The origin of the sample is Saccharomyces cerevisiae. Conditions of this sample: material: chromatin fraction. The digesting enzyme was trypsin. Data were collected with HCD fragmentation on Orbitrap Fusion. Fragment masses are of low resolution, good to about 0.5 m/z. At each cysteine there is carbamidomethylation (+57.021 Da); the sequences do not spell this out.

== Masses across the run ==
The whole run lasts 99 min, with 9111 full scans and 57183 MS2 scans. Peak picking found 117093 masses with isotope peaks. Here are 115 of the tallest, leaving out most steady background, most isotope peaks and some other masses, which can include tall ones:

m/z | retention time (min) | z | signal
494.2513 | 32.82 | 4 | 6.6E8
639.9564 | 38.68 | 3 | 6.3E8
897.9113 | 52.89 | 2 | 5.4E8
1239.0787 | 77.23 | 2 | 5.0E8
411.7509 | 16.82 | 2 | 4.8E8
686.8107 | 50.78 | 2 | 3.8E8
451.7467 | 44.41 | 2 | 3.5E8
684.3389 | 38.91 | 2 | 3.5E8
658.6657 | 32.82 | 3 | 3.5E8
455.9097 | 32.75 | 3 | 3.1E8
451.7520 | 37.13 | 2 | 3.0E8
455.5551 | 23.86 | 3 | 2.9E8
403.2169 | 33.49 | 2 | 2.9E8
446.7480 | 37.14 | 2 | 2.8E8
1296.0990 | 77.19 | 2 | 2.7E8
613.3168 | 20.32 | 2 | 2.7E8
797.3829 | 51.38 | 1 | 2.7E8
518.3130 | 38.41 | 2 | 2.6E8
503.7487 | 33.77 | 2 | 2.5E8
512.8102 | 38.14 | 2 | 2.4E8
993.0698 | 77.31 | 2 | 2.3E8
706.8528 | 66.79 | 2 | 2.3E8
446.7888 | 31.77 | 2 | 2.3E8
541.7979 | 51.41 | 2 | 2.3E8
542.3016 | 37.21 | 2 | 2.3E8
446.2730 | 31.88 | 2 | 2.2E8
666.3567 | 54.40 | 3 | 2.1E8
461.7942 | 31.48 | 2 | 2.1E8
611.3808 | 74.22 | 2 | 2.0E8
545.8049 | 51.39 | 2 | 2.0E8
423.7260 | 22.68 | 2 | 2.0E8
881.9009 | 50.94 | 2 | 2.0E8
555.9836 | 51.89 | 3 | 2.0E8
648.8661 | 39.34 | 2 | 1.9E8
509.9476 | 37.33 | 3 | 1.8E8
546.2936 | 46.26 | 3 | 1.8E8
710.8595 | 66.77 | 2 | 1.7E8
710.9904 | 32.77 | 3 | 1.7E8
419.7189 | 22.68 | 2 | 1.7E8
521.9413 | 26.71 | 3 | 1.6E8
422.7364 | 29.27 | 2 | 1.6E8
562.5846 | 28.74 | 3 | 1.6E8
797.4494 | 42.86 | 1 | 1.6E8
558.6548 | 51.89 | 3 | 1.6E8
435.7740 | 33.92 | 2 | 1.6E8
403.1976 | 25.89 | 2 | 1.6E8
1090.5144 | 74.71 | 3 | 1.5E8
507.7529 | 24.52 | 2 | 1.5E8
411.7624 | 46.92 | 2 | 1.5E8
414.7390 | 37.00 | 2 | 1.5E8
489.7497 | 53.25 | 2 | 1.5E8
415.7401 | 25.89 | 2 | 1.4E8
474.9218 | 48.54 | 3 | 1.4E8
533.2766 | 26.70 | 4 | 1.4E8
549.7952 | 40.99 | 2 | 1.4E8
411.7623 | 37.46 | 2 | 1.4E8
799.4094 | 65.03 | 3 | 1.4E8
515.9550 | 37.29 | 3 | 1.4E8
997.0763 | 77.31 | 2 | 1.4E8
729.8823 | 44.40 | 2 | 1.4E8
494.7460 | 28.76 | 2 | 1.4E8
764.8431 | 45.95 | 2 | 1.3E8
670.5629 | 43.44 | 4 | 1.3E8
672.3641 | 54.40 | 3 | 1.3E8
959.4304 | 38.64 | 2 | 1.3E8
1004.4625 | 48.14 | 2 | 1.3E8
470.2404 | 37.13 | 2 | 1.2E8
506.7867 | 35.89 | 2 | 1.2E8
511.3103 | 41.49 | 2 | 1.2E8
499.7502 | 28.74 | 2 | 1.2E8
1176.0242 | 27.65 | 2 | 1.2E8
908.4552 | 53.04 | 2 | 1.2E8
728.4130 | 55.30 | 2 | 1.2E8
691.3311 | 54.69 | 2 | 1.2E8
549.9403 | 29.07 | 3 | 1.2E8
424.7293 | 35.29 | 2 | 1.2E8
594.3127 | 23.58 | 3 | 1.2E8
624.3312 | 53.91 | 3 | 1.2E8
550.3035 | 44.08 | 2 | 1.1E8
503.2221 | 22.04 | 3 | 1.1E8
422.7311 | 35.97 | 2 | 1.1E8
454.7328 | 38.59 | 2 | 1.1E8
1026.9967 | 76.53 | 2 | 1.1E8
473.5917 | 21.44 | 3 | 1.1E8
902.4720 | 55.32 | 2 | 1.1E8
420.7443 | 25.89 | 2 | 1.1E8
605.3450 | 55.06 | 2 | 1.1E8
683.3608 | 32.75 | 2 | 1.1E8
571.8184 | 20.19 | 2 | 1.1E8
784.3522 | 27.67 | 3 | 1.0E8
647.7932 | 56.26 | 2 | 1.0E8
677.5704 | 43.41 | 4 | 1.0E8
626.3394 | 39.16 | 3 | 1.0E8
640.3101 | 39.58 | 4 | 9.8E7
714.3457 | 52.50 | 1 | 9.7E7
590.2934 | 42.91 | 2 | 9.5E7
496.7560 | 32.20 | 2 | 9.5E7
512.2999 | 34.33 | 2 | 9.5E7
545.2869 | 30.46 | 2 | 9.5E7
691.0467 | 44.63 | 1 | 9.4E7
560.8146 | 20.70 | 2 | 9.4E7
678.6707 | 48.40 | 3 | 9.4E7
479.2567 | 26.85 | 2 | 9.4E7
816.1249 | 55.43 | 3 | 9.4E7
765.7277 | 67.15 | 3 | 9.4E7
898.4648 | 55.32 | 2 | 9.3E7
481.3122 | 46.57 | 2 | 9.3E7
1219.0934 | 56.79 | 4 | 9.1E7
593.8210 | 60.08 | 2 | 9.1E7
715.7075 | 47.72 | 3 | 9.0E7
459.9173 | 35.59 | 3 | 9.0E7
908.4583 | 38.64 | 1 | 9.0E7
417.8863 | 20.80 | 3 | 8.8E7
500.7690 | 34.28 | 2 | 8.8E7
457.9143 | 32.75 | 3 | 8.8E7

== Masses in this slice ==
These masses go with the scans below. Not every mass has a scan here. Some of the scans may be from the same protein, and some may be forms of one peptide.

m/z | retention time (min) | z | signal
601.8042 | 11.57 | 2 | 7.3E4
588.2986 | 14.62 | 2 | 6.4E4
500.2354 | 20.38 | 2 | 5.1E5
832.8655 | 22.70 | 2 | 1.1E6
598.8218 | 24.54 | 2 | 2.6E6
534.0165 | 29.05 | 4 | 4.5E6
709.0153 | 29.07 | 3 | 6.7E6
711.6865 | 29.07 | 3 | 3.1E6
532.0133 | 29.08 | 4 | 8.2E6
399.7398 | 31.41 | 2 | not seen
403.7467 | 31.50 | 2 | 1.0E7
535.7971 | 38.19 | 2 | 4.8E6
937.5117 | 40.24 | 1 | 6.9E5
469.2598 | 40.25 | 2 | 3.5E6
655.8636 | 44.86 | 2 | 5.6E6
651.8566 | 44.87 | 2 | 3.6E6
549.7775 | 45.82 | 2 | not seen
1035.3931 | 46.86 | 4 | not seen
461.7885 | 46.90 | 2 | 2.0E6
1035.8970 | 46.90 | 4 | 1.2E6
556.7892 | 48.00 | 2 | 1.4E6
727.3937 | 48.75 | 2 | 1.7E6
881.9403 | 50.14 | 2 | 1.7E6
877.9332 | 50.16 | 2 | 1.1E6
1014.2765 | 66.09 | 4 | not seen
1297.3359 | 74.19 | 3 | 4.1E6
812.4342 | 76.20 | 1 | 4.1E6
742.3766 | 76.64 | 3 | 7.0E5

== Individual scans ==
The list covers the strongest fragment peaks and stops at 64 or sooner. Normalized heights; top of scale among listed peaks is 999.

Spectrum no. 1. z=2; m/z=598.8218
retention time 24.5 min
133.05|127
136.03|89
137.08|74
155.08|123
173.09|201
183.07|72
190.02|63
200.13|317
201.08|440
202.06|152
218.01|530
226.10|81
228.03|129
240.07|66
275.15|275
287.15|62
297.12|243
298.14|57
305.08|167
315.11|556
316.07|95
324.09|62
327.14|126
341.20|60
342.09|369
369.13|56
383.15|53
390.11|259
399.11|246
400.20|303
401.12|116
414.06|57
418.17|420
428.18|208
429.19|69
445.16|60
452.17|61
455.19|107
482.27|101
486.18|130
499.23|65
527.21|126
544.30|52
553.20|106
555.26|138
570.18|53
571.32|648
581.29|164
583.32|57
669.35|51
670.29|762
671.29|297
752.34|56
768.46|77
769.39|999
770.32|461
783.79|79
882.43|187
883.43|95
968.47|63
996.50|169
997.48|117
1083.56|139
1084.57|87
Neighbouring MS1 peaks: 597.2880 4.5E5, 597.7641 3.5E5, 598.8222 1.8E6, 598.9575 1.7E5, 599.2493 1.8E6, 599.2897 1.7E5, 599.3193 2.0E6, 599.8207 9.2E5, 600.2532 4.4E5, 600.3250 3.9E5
First choice: LSNIVSQNDAK[Label:13C(6)15N(2)] (confident)
Fragment assignments: {"155.08": "y1", "173.09": "a2", "183.07": "b2-H2O", "201.08": "b2", "226.10": "y2", "287.15": "a3", "297.12": "b3-H2O", "315.11": "b3", "324.09": "y3-NH3", "341.20": "y3", "400.20": "a4", "428.18": "b4", "429.19": "b4 iso1", "455.19": "y4", "527.21": "b5", "583.32": "y5", "670.29": "y6", "671.29": "y6 iso1", "752.34": "y7-NH3", "769.39": "y7", "770.32": "y7 iso1", "882.43": "y8", "883.43": "y8 iso1", "996.50": "y9", "997.48": "y9 iso1", "1083.56": "y10", "1084.57": "y10 iso1"}

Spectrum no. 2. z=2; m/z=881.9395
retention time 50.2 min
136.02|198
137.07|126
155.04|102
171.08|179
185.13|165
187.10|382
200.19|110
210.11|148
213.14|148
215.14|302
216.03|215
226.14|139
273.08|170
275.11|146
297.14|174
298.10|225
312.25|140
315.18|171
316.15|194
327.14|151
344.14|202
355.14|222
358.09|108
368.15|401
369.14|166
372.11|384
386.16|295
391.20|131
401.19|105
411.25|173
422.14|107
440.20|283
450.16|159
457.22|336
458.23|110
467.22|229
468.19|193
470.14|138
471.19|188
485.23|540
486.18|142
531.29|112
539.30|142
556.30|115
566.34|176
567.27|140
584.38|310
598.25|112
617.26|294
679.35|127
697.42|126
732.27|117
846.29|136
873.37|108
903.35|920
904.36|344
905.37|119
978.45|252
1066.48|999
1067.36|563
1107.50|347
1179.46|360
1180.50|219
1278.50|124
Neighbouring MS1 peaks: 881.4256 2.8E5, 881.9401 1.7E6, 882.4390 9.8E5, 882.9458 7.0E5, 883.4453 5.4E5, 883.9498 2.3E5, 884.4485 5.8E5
First choice: LGSQVVLYGNDFDEAK[Label:13C(6)15N(2)] (confident)
Fragment assignments: {"136.02": "Imm-Y", "155.04": "y1", "171.08": "b2", "226.14": "y2", "355.14": "y3", "358.09": "a4", "368.15": "b4-H2O", "386.16": "b4", "457.22": "a5", "467.22": "b5-H2O", "470.14": "y4", "485.23": "b5", "486.18": "b5 iso1", "556.30": "a6", "566.34": "b6-H2O", "584.38": "b6", "617.26": "y5", "679.35": "b7-H2O", "697.42": "b7", "732.27": "y6", "846.29": "y7", "903.35": "y8", "904.36": "y8 iso1", "1066.48": "y9", "1067.36": "y9 iso1", "1179.46": "y10", "1180.50": "y10 iso1", "1278.50": "y11"}

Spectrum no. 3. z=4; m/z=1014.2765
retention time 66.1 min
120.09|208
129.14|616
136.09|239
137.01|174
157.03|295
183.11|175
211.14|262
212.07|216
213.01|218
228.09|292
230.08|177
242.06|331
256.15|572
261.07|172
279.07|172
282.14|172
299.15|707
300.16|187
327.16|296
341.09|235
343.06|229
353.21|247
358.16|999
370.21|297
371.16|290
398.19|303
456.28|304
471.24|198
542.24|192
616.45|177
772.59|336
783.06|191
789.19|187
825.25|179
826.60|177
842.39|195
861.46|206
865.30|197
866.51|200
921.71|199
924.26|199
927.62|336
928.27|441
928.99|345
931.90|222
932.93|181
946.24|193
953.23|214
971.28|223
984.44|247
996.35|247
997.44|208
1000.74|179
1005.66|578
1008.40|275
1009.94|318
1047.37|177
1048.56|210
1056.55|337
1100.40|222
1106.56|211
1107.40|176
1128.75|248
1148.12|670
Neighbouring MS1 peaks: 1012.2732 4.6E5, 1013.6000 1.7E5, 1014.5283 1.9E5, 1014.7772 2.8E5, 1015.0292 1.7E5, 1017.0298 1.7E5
First choice: VGVAASQGSMSERPPYILNSYGVLKPDITFFGEALPNK with an M+1 precursor (probable)
Fragment assignments: {"120.09": "Imm-F", "129.14": "a2 or y1-H2O", "136.09": "Imm-Y", "157.03": "b2", "228.09": "a3", "256.15": "b3", "261.07": "y2", "299.15": "a4", "327.16": "b4", "358.16": "y3", "370.21": "a5", "398.19": "b5", "471.24": "y4", "542.24": "y5", "1048.56": "y19²⁺", "1106.56": "y10-NH3", "1107.40": "y10-NH3 iso1"}

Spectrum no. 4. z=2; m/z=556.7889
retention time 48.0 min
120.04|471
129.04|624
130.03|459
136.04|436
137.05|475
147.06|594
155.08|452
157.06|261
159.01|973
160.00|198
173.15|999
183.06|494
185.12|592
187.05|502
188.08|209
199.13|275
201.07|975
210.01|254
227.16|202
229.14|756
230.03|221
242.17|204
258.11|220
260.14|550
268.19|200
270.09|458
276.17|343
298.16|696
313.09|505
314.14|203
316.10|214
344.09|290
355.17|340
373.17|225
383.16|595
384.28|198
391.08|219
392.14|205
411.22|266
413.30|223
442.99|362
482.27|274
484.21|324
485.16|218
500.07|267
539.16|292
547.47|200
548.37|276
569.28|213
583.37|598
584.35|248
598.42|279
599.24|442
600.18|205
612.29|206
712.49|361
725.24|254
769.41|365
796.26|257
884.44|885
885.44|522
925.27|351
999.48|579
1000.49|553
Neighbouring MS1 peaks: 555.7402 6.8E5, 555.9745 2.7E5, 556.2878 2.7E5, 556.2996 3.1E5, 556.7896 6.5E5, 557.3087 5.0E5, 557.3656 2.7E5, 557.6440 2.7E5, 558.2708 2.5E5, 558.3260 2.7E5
First choice: LDDWTVIDK[Label:13C(6)15N(2)] (confident)
Fragment assignments: {"137.05": "y1-H2O", "155.08": "y1", "159.01": "Imm-W", "201.07": "a2", "229.14": "b2", "270.09": "y2", "316.10": "a3", "344.09": "b3", "383.16": "y3", "384.28": "y3 iso1", "442.99": "y7²⁺", "482.27": "y4", "583.37": "y5", "584.35": "y5 iso1", "769.41": "y6", "884.44": "y7", "885.44": "y7 iso1", "999.48": "y8"}

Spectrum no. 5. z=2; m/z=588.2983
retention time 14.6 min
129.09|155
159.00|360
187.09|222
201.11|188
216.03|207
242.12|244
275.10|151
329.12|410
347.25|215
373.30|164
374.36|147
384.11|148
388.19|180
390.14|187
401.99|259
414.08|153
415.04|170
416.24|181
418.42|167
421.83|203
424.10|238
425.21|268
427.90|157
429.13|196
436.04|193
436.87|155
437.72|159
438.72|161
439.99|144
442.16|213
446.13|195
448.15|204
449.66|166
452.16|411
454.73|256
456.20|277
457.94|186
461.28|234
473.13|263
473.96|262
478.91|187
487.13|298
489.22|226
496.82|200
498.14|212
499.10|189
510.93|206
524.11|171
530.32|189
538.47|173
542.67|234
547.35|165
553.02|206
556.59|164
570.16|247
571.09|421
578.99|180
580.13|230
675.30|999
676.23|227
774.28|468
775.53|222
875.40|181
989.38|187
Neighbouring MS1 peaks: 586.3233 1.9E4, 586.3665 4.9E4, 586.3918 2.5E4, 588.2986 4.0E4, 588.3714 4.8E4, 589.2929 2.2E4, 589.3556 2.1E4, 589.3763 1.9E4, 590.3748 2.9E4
First choice: VSNTVSPTQDK (confident)
Fragment assignments: {"129.09": "y1-H2O", "159.00": "a2", "187.09": "b2", "329.12": "y6-H2O²⁺", "384.11": "b4-H2O", "390.14": "y3", "401.99": "b4", "473.13": "y4-H2O or a5", "570.16": "b6-H2O or y5-H2O", "675.30": "y6", "676.23": "y6 iso1", "774.28": "y7", "875.40": "y8", "989.38": "y9"}

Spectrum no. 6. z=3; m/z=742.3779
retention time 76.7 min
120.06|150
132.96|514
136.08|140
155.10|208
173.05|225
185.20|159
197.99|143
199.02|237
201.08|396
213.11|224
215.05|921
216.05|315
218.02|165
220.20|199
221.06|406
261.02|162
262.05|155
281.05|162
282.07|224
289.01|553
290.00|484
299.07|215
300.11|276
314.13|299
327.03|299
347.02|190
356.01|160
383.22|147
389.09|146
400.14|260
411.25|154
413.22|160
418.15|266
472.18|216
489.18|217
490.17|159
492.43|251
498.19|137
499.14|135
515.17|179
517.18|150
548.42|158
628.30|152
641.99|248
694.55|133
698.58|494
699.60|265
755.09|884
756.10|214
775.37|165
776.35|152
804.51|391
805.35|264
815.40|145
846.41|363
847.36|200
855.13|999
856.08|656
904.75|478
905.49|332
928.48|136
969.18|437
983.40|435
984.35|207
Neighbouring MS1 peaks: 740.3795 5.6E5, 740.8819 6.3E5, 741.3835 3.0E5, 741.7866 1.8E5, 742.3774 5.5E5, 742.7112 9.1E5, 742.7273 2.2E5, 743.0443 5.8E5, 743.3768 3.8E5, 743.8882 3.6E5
First choice: AGCEVTVLLADLHAFLDNMK[Label:13C(6)15N(2)] (confident)
Fragment assignments: {"120.06": "Imm-F", "155.10": "y1", "261.02": "a3", "289.01": "b3", "400.14": "y3", "418.15": "b4", "489.18": "a5", "492.43": "y8²⁺", "498.19": "y4-NH3", "515.17": "y4", "517.18": "b5", "628.30": "y5", "641.99": "y11²⁺", "698.58": "y12²⁺", "755.09": "y13²⁺", "775.37": "y6", "804.51": "y14²⁺", "846.41": "y7", "847.36": "y7 iso1", "855.13": "y15²⁺", "904.75": "y16²⁺", "969.18": "y17²⁺", "983.40": "y8", "984.35": "y8 iso1"}

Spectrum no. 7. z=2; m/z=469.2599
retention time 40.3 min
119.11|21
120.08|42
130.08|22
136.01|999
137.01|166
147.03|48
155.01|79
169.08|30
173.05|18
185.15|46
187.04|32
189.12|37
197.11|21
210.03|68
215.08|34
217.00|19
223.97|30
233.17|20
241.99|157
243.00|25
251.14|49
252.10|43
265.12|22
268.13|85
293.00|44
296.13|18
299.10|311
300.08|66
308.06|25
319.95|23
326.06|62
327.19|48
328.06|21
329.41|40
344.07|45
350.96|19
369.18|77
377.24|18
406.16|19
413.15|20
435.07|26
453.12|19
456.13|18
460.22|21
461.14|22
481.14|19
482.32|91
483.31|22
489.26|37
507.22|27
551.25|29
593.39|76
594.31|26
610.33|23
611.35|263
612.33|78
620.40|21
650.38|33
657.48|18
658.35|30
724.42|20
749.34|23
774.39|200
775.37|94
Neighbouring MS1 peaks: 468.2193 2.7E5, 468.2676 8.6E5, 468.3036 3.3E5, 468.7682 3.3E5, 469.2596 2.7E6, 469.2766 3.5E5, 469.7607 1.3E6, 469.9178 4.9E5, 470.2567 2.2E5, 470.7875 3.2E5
First choice: YYELTIK[Label:13C(6)15N(2)] (confident)
Fragment assignments: {"155.01": "y1", "241.99": "y4²⁺", "251.14": "y2-NH3", "268.13": "y2", "299.10": "a2", "369.18": "y3", "456.13": "b3", "482.32": "y4", "483.31": "y4 iso1", "551.25": "b4-H2O", "593.39": "y5-H2O", "611.35": "y5", "612.33": "y5 iso1", "774.39": "y6", "775.37": "y6 iso1"}

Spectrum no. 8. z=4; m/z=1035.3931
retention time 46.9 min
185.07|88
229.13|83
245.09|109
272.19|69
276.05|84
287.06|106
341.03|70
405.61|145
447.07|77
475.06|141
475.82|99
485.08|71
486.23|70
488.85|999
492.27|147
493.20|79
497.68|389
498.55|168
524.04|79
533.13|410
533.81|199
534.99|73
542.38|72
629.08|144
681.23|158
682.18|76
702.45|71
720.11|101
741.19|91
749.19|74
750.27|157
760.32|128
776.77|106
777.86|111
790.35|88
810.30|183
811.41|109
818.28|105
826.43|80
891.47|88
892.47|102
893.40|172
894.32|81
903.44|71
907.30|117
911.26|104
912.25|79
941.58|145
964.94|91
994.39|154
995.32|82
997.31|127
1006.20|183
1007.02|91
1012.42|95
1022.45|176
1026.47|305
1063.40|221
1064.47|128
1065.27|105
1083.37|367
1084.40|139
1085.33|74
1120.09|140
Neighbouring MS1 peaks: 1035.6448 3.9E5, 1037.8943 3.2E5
First choice: HENANDETTAVEDEDDDLDEDDVNADDDDFMHSETR (confident)
Fragment assignments: {"276.05": "y2", "341.03": "b6²⁺", "405.61": "b7²⁺", "492.27": "y4", "497.68": "b9-H2O²⁺", "542.38": "b10²⁺", "681.23": "b6", "682.18": "b6 iso1", "760.32": "y6", "776.77": "y13²⁺", "810.30": "b7", "811.41": "b7 iso1", "826.43": "y14²⁺", "893.40": "b16²⁺ or b8-H2O", "907.30": "y7", "911.26": "b8", "941.58": "y16²⁺", "994.39": "b9-H2O", "1012.42": "b9", "1022.45": "y8", "1063.40": "y18²⁺", "1083.37": "b10", "1084.40": "b10 iso1", "1120.09": "y19²⁺"}

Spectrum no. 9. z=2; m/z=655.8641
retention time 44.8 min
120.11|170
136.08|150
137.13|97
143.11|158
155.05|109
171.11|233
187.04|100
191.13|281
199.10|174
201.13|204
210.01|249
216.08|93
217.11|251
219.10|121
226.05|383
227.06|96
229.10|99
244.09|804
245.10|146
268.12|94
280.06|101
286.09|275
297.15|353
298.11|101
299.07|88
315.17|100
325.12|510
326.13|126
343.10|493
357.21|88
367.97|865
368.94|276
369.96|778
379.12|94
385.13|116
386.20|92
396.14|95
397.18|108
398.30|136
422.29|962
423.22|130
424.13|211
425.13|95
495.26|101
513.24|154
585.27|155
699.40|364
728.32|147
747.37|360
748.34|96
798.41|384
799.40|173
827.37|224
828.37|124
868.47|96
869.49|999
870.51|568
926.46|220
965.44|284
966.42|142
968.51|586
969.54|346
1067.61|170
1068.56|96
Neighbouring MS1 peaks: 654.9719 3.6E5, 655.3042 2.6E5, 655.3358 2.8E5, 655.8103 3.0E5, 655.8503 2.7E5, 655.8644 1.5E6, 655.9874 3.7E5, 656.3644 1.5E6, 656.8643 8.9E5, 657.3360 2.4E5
First choice: ENVVAVNYPGLK[Label:13C(6)15N(2)] (confident)
Fragment assignments: {"136.08": "Imm-Y", "155.05": "y1", "216.08": "a2", "226.05": "b2-H2O", "244.09": "b2", "268.12": "y2", "315.17": "a3", "325.12": "y3 or b3-H2O", "343.10": "b3", "422.29": "y4", "423.22": "y4 iso1", "424.13": "b4-H2O", "495.26": "b5-H2O", "513.24": "b5", "585.27": "y5", "699.40": "y6", "798.41": "y7", "799.40": "y7 iso1", "869.49": "y8", "870.51": "y8 iso1", "968.51": "y9", "969.54": "y9 iso1", "1067.61": "y10", "1068.56": "y10 iso1"}

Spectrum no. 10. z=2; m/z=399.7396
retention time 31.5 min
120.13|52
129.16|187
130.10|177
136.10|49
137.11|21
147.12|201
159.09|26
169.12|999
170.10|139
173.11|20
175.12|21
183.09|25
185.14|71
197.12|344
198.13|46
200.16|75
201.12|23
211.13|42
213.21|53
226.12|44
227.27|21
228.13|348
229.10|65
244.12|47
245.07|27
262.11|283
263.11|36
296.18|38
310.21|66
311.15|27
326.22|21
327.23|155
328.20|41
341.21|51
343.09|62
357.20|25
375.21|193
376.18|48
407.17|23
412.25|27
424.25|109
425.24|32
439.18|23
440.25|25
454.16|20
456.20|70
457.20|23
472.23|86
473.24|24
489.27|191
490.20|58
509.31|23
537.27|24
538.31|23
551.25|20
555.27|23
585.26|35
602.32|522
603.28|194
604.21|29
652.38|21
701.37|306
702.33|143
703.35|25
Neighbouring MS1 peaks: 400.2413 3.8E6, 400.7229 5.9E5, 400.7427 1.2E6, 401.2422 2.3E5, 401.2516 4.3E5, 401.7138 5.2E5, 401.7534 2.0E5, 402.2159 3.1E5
First choice: PVLNLDK (probable) or NVLPDLK (unlikely)
Fragment assignments (first sequence): {"129.16": "y1-H2O", "147.12": "y1", "169.12": "a2", "197.12": "b2", "244.12": "y2-H2O", "262.11": "y2", "310.21": "b3", "357.20": "y3-H2O", "375.21": "y3", "376.18": "y3 iso1", "424.25": "b4", "425.24": "b4 iso1", "472.23": "y4-NH3", "473.24": "y4-NH3 iso1", "489.27": "y4", "490.20": "y4 iso1", "537.27": "b5", "602.32": "y5", "603.28": "y5 iso1", "652.38": "b6", "701.37": "y6", "702.33": "y6 iso1"}

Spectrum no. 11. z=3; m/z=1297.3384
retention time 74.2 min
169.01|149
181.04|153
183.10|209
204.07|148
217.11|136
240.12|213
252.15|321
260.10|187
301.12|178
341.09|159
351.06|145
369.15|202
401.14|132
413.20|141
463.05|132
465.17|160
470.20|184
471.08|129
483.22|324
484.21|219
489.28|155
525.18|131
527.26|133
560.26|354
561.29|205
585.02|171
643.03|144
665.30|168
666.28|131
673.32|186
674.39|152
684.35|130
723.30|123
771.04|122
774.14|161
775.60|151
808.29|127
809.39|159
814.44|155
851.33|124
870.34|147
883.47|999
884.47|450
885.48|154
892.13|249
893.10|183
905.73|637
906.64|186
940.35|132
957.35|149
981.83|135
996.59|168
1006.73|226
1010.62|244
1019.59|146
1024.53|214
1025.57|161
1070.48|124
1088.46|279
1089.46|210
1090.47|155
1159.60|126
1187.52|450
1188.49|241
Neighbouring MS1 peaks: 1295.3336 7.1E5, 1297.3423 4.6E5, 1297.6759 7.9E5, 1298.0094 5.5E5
First choice: HSLLGQSSFMVPAAENLSPIPASIDTNDIPLIANDLK with an M+1 precursor (likely) or HSLLGQSSFMVPAAEN[Deamidated]LSPIPASIDTNDIPLIANDLK (unlikely)
Fragment assignments (first sequence): {"260.10": "y2", "489.28": "y4", "560.26": "y5", "643.03": "b12²⁺", "673.32": "y6", "723.30": "b7", "883.47": "y8", "884.47": "y8 iso1", "892.13": "b17²⁺", "905.73": "y17²⁺", "957.35": "b9", "996.59": "y9", "1010.62": "y19²⁺", "1070.48": "b10-H2O", "1088.46": "b10", "1089.46": "b10 iso1", "1187.52": "b11", "1188.49": "b11 iso1"}

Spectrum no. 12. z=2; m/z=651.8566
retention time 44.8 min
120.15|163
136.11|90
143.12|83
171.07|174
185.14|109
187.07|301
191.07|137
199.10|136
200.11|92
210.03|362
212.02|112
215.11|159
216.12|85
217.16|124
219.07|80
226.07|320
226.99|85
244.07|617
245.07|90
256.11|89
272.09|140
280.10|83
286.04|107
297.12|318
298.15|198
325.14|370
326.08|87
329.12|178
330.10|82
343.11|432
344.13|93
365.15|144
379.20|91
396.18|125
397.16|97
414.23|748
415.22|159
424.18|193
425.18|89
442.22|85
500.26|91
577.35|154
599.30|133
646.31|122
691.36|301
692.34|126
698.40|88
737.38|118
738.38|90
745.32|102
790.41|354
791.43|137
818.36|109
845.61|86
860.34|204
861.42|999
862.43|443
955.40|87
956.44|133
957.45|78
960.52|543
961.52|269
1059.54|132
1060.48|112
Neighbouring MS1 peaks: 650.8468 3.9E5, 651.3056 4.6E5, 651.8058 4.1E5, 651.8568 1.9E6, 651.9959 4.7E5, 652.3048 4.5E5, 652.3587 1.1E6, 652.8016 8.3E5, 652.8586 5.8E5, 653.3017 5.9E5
Relative to scan 9, this peptide measures about 8.02 Da lighter. Recurring here: scan 9's b2 and b3. Shifted by that mass: that scan's y4 to 414.23, y5 to 577.35, y6 to 691.36, y7 to 790.41, y8 to 861.42.
First choice: ENVVAVNYPGLK (confident)
Fragment assignments: {"136.11": "Imm-Y", "226.07": "b2-H2O", "244.07": "b2", "325.14": "b3-H2O", "343.11": "b3", "414.23": "y4", "415.22": "y4 iso1", "424.18": "b4-H2O", "442.22": "b4", "577.35": "y5", "691.36": "y6", "692.34": "y6 iso1", "698.40": "a7", "790.41": "y7", "791.43": "y7 iso1", "861.42": "y8", "862.43": "y8 iso1", "960.52": "y9", "961.52": "y9 iso1", "1059.54": "y10", "1060.48": "y10 iso1"}

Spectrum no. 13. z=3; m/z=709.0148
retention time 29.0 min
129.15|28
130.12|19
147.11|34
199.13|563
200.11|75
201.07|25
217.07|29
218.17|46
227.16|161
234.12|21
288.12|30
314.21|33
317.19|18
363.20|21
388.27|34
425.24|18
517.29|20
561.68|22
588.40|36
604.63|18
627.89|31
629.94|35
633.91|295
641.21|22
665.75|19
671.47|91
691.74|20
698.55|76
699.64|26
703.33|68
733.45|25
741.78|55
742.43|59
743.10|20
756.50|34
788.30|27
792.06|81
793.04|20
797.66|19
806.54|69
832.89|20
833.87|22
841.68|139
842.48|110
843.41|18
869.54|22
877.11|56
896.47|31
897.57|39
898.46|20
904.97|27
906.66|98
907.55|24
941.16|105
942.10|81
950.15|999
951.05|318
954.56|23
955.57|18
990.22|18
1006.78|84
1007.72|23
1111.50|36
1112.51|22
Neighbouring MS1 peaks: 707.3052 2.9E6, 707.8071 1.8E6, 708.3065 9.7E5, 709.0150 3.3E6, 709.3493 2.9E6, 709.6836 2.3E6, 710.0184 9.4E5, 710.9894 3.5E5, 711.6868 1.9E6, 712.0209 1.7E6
First choice: LISEAESHFSQGNHAEAVAK (confident)
Fragment assignments: {"129.15": "y1-H2O", "147.11": "y1", "199.13": "a2", "218.17": "y2", "227.16": "b2", "314.21": "b3", "317.19": "y3", "363.20": "y7²⁺", "388.27": "y4", "517.29": "y5", "588.40": "y6", "629.94": "y12²⁺", "633.91": "y18³⁺", "671.47": "y19³⁺", "698.55": "y13²⁺", "741.78": "y14²⁺", "806.54": "y15²⁺", "841.68": "y16²⁺", "869.54": "b16²⁺", "896.47": "y9", "904.97": "b17²⁺", "906.66": "y17²⁺", "941.16": "y18-H2O²⁺", "950.15": "y18²⁺", "954.56": "b18²⁺", "1006.78": "y19²⁺", "1111.50": "y11", "1112.51": "y11 iso1"}

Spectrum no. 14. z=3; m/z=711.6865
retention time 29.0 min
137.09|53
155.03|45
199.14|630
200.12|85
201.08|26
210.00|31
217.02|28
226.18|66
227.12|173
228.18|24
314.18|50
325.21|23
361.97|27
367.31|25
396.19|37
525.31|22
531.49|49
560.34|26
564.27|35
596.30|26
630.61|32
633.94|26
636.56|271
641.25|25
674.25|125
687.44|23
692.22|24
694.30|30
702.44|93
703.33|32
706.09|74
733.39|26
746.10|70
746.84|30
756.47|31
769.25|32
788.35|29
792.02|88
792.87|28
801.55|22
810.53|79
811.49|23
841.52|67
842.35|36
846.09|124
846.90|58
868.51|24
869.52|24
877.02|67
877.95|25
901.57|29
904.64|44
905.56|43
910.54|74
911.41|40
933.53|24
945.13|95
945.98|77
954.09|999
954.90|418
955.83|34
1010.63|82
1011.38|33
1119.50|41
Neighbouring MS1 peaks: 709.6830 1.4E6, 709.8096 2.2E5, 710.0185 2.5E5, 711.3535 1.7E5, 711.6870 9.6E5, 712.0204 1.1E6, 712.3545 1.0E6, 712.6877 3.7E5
Compared with scan 13, the neutral mass is about 8.02 Da heavier. The peaks in common include scan 13's b2, b3 and b16²⁺. Shifted by that mass: that scan's y1 to 155.03, y2 to 226.18, y3 to 325.21, y4 to 396.19, y5 to 525.31.
First choice: LISEAESHFSQGNHAEAVAK[Label:13C(6)15N(2)] (confident)
Fragment assignments: {"137.09": "y1-H2O", "155.03": "y1", "199.14": "a2", "226.18": "y2", "227.12": "b2", "314.18": "b3", "325.21": "y3", "396.19": "y4", "525.31": "y5", "560.34": "y11²⁺", "596.30": "y6", "633.94": "y12²⁺", "636.56": "y18³⁺ or b18³⁺", "674.25": "y19³⁺", "702.44": "y13²⁺", "733.39": "y7", "810.53": "y15²⁺", "846.09": "y16²⁺", "869.52": "b16²⁺", "910.54": "y17²⁺", "945.13": "y18-H2O²⁺", "954.09": "y18²⁺", "1010.63": "y19²⁺", "1119.50": "y11"}

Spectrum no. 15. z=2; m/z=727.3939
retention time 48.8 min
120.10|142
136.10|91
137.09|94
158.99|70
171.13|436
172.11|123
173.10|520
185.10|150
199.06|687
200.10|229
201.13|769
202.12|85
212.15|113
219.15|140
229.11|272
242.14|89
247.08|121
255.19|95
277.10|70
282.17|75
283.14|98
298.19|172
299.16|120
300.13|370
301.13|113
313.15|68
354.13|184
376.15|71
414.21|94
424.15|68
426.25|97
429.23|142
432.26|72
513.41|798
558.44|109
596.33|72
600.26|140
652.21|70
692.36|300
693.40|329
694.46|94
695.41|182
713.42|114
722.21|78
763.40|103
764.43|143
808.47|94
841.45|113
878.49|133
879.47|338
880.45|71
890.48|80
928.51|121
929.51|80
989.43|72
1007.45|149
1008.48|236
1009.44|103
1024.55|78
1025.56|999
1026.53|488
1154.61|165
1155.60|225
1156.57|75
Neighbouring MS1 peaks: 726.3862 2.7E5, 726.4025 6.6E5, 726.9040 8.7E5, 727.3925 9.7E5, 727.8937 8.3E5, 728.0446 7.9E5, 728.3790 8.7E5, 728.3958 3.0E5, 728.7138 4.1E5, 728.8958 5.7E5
First choice: SIVEPSGALSVAGMK[Label:13C(6)15N(2)] (confident)
Fragment assignments: {"137.09": "y1-H2O", "173.10": "a2", "201.13": "b2", "282.17": "b3-H2O", "300.13": "b3", "414.21": "y4", "429.23": "b4", "513.41": "y5 or y11²⁺", "596.33": "b6-NH3", "600.26": "y6", "652.21": "b7-H2O", "695.41": "y7-H2O", "713.42": "y7", "841.45": "y9", "928.51": "y10", "929.51": "y10 iso1", "1008.48": "y11-NH3", "1009.44": "y11-NH3 iso1", "1025.56": "y11", "1026.53": "y11 iso1", "1154.61": "y12"}

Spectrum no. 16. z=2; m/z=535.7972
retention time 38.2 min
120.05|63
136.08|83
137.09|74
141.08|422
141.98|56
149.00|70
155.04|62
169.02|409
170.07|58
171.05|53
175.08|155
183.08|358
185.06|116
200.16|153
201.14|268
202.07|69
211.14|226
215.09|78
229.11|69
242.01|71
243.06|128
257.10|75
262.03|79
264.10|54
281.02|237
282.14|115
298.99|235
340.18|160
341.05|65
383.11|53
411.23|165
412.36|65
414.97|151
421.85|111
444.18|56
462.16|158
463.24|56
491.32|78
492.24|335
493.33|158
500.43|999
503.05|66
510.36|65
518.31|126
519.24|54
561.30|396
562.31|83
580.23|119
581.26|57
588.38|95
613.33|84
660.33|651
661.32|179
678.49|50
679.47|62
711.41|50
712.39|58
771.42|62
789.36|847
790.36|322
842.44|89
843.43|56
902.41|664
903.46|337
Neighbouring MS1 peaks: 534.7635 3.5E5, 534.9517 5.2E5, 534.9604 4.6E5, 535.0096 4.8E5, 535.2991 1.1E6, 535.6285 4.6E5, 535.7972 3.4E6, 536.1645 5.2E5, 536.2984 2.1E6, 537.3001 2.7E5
First choice: APLEVVNYR[Label:13C(6)15N(4)] (confident)
Fragment assignments: {"136.08": "Imm-Y", "141.08": "a2", "169.02": "b2", "185.06": "y1", "264.10": "b3-H2O", "281.02": "y4²⁺", "282.14": "b3", "411.23": "b4", "412.36": "b4 iso1", "444.18": "y3-H2O", "462.16": "y3", "463.24": "y3 iso1", "492.24": "b5-H2O", "500.43": "y8²⁺", "510.36": "b5", "561.30": "y4", "562.31": "y4 iso1", "660.33": "y5", "661.32": "y5 iso1", "771.42": "y6-H2O", "789.36": "y6", "790.36": "y6 iso1", "902.41": "y7", "903.46": "y7 iso1"}

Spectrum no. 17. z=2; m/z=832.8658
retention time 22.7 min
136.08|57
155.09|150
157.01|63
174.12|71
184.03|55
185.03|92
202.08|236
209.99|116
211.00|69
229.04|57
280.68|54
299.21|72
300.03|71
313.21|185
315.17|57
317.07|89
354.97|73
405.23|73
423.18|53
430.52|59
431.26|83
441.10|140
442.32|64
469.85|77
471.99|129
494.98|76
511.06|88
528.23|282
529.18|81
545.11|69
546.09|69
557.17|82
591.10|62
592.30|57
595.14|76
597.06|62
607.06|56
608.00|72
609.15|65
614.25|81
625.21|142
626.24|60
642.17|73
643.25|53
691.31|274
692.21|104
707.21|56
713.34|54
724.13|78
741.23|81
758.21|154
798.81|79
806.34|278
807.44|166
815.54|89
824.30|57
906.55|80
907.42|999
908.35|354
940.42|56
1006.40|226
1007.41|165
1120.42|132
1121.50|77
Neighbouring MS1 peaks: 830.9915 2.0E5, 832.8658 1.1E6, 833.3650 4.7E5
First choice: NSDNNNVTDYSQSAK[Label:13C(6)15N(2)] (confident)
Fragment assignments: {"136.08": "Imm-Y", "155.09": "y1", "174.12": "a2", "184.03": "b2-H2O", "185.03": "b2-NH3", "202.08": "b2", "299.21": "b3-H2O", "313.21": "y3", "317.07": "b3", "423.18": "y4-H2O", "431.26": "b4", "441.10": "y4", "528.23": "y5", "529.18": "y5 iso1", "545.11": "b5", "642.17": "b6-NH3", "691.31": "y6", "692.21": "y6 iso1", "741.23": "b7-NH3", "758.21": "b7", "806.34": "y7", "807.44": "y7 iso1", "907.42": "y8", "908.35": "y8 iso1", "1006.40": "y9", "1007.41": "y9 iso1", "1120.42": "y10 or b10-NH3"}

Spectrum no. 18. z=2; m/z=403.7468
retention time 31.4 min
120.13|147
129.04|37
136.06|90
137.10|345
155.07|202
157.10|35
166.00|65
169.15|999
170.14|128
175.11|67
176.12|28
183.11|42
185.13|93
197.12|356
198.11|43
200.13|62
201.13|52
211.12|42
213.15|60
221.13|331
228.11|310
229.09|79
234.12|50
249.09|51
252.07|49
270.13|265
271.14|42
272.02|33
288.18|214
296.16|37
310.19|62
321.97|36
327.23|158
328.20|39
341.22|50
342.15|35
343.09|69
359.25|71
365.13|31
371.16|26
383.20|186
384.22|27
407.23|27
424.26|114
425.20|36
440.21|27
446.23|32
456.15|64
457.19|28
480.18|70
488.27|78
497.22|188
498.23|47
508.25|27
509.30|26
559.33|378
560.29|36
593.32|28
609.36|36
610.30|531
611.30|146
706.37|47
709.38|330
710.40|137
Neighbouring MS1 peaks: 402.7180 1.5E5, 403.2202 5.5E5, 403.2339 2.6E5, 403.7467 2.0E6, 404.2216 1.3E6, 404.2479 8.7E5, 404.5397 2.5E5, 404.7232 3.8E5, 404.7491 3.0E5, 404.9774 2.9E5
First choice: NVLPDLK[Label:13C(6)15N(2)] (possible)
Fragment assignments: {"137.10": "y1-H2O", "155.07": "y1", "197.12": "b2-NH3", "288.18": "y5-H2O²⁺", "310.19": "b3-NH3", "327.23": "b3", "383.20": "y3", "384.22": "y3 iso1", "407.23": "b4-NH3", "424.26": "b4", "425.20": "b4 iso1", "480.18": "y4", "593.32": "y5"}

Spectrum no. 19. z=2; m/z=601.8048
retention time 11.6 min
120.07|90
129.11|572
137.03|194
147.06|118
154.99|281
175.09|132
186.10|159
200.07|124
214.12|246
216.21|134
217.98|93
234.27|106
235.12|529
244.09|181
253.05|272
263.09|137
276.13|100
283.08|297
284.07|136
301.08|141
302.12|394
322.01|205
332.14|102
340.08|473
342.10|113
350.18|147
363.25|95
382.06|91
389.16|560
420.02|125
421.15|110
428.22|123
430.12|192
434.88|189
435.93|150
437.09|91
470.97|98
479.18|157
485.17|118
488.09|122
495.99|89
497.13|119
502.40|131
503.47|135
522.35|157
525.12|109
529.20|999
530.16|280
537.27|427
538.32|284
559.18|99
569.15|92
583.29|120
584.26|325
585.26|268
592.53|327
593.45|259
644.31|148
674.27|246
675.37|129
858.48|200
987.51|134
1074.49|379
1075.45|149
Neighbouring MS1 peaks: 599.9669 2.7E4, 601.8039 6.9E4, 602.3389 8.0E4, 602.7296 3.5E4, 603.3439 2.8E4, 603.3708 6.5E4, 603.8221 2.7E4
First choice: KSETLDPQER (confident)
Fragment assignments: {"175.09": "y1", "216.21": "b2", "428.22": "b4-H2O", "529.20": "y4", "530.16": "y4 iso1", "559.18": "b5", "592.53": "precursor-H2O²⁺", "644.31": "y5", "674.27": "b6", "675.37": "b6 iso1", "858.48": "y7", "987.51": "y8", "1074.49": "y9", "1075.45": "y9 iso1"}

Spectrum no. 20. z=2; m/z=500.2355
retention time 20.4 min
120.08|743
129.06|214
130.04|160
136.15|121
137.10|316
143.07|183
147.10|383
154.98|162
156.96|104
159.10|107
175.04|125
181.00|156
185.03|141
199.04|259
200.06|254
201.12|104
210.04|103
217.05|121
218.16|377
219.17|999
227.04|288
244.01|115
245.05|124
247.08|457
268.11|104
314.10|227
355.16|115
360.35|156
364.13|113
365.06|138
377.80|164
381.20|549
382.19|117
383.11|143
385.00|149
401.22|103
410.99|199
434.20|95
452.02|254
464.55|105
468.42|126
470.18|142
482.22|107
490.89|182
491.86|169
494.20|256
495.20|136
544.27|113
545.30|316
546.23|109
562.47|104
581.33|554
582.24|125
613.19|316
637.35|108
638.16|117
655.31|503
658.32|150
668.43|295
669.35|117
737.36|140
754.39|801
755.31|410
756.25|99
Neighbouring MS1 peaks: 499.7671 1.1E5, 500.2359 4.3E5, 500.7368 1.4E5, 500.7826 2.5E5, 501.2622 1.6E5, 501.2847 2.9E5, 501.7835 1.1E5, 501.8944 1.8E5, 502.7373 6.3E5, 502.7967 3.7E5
First choice: EDSSSIYAK (confident)
Fragment assignments: {"129.06": "y1-H2O", "136.15": "Imm-Y", "147.10": "y1", "217.05": "a2", "218.16": "y2", "227.04": "b2-H2O", "245.05": "b2", "314.10": "b3-H2O", "381.20": "y3", "382.19": "y3 iso1", "494.20": "y4", "581.33": "y5", "582.24": "y5 iso1", "668.43": "y6", "669.35": "y6 iso1", "737.36": "y7-H2O"}

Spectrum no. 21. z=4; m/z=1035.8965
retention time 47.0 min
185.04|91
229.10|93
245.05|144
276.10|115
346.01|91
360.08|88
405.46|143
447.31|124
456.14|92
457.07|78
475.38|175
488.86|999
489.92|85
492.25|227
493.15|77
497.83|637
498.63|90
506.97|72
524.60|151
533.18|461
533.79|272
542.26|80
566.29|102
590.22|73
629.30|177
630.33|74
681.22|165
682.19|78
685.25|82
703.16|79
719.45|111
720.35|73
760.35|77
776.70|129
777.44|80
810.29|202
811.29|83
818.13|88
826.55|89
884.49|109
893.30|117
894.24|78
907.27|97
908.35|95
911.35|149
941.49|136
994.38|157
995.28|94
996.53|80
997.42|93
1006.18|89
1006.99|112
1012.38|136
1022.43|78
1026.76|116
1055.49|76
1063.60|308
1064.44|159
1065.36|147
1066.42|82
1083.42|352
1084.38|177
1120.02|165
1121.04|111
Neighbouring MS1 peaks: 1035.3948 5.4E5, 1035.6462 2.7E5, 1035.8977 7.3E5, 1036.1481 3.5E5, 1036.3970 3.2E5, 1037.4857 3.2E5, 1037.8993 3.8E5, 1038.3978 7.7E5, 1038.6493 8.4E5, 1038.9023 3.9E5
First choice: HENANDETTAVEDEDDDLDEDDVNADDDDFMHSETR with an M+2 precursor (confident)
Fragment assignments: {"276.10": "y2", "456.14": "b8²⁺", "492.25": "y4", "493.15": "y4 iso1", "497.83": "b9-H2O²⁺", "506.97": "b9²⁺", "533.18": "b10-H2O²⁺", "542.26": "b10²⁺", "566.29": "b5", "629.30": "y5", "630.33": "y5 iso1", "681.22": "b6", "682.19": "b6 iso1", "760.35": "y6", "810.29": "b7", "811.29": "b7 iso1", "826.55": "y14²⁺", "893.30": "b8-H2O or b16²⁺", "907.27": "y7", "911.35": "b8", "941.49": "y16²⁺", "994.38": "b9-H2O", "995.28": "b9-H2O iso1", "1012.38": "b9", "1022.43": "y8", "1063.60": "y18²⁺", "1083.42": "b10", "1084.38": "b10 iso1", "1120.02": "y19²⁺"}

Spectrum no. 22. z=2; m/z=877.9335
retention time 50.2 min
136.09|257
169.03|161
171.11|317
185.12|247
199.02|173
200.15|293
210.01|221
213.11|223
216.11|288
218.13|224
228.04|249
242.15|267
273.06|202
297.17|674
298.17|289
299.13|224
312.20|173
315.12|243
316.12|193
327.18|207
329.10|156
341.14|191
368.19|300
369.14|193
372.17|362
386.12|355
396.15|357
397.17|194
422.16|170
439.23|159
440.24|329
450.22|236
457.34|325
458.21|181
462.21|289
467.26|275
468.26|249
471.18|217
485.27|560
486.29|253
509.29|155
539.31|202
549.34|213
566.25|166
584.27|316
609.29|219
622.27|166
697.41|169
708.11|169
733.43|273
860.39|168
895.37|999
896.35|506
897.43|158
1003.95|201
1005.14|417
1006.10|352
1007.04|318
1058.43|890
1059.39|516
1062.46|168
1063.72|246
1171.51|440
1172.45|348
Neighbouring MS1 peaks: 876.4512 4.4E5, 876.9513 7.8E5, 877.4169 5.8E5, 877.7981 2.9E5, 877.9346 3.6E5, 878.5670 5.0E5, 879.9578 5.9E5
Relative to scan 2, the neutral mass is about 8.01 Da lighter. The peaks in common include that scan's b2, b4, b5, b6 and b7. Shifted by that mass: that scan's y2 to 218.13, y4 to 462.21, y5 to 609.29, y8 to 895.37, y9 to 1058.43.
First choice: LGSQVVLYGNDFDEAK (confident)
Fragment assignments: {"136.09": "Imm-Y", "171.11": "b2", "200.15": "y2-H2O", "218.13": "y2", "368.19": "b4-H2O", "386.12": "b4", "462.21": "y4", "467.26": "b5-H2O", "485.27": "b5", "566.25": "b6-H2O", "584.27": "b6", "609.29": "y5", "697.41": "b7", "860.39": "b8", "895.37": "y8", "896.35": "y8 iso1", "1058.43": "y9", "1059.39": "y9 iso1", "1171.51": "y10", "1172.45": "y10 iso1"}

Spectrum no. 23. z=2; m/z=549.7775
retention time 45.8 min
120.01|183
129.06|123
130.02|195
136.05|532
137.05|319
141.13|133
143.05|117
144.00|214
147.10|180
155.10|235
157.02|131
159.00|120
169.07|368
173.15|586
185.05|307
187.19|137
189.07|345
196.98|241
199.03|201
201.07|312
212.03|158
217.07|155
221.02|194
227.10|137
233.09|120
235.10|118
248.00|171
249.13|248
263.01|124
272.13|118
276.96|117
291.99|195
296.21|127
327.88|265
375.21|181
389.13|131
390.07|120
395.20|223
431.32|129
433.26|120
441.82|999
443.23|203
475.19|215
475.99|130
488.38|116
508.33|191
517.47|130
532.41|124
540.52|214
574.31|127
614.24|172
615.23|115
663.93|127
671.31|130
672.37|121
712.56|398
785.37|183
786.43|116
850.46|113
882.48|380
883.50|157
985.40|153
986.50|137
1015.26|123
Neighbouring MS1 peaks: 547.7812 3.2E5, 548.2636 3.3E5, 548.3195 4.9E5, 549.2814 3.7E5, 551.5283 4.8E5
First choice: DTPNYLFTK (confident)
Fragment assignments: {"120.01": "Imm-F", "129.06": "y1-H2O", "130.02": "y1-NH3", "136.05": "Imm-Y", "147.10": "y1", "189.07": "a2", "199.03": "b2-H2O", "217.07": "b2", "248.00": "y2", "296.21": "b3-H2O", "395.20": "y3", "441.82": "y7²⁺", "508.33": "y4", "574.31": "b5-NH3", "671.31": "y5", "785.37": "y6", "786.43": "y6 iso1", "882.48": "y7", "883.50": "y7 iso1"}

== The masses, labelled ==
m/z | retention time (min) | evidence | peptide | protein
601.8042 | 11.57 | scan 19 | KSETLDPQER | NOT3
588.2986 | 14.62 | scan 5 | VSNTVSPTQDK | SIR2
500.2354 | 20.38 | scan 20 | EDSSSIYAK | NOT3
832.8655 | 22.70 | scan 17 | NSDNNNVTDYSQSAK[Label:13C(6)15N(2)] | RSC30 (or a close relative)
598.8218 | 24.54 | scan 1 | LSNIVSQNDAK[Label:13C(6)15N(2)] | TYS1
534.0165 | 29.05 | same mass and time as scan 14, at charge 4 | LISEAESHFSQGNHAEAVAK[Label:13C(6)15N(2)] | RNQ1
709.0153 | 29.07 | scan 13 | LISEAESHFSQGNHAEAVAK | RNQ1
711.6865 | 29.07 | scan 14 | LISEAESHFSQGNHAEAVAK[Label:13C(6)15N(2)] | RNQ1
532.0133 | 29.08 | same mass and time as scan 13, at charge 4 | LISEAESHFSQGNHAEAVAK | RNQ1
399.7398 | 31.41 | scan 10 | PVLNLDK | -
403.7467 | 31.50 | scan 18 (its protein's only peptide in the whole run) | NVLPDLK[Label:13C(6)15N(2)] (only a guess) | LTE1, if the peptide is right (rests on one peptide)
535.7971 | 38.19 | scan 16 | APLEVVNYR[Label:13C(6)15N(4)] | TYS1
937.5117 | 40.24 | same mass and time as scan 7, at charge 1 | YYELTIK[Label:13C(6)15N(2)] | TYS1
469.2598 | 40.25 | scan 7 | YYELTIK[Label:13C(6)15N(2)] | TYS1
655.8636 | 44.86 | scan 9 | ENVVAVNYPGLK[Label:13C(6)15N(2)] | CYS3
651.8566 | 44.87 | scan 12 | ENVVAVNYPGLK | CYS3
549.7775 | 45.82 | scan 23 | DTPNYLFTK | RSC30
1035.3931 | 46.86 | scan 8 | HENANDETTAVEDEDDDLDEDDVNADDDDFMHSETR | RPB4
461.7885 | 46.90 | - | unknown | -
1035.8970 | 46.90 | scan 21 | HENANDETTAVEDEDDDLDEDDVNADDDDFMHSETR with an M+2 precursor | RPB4
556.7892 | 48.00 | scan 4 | LDDWTVIDK[Label:13C(6)15N(2)] | NOT3
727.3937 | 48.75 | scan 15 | SIVEPSGALSVAGMK[Label:13C(6)15N(2)] | ILV1
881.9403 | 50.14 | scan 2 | LGSQVVLYGNDFDEAK[Label:13C(6)15N(2)] | ILV1
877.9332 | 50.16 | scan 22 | LGSQVVLYGNDFDEAK | ILV1
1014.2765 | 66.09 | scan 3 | VGVAASQGSMSERPPYILNSYGVLKPDITFFGEALPNK with an M+1 precursor | SIR2
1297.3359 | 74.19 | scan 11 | HSLLGQSSFMVPAAENLSPIPASIDTNDIPLIANDLK with an M+1 precursor (uncertain) | RSC30
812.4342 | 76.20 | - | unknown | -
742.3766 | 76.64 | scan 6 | AGCEVTVLLADLHAFLDNMK[Label:13C(6)15N(2)] | TYS1

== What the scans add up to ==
- Scans 1, 6, 7 and 16: 4 peptides of Tyrosine--tRNA ligase, cytoplasmic (TYS1, P36421). These scans cover residues 69-97, 100-106 and 140-150 of its 394 residues.
- Scans 2, 15 and 22: 2 peptides of Threonine dehydratase, mitochondrial (ILV1, P00927). These scans cover residues 171-186 and 333-347 of its 576 residues.
- Scans 3 and 5: 2 peptides of NAD-dependent histone deacetylase SIR2 (SIR2, P06700). These scans cover residues 18-28 and 415-452 of its 562 residues.
- Scans 4, 19 and 20: 3 peptides of General negative regulator of transcription subunit 3 (NOT3, P06102). These scans cover residues 110-119, 687-695 and 766-774 of its 836 residues.
- Scans 11, 17 and 23: 3 peptides of Chromatin structure-remodeling complex protein RSC30 (RSC30, P38781). These scans cover residues 300-308, 521-557 and 805-819 of its 883 residues. 1 of the peptides could also come from a close relative.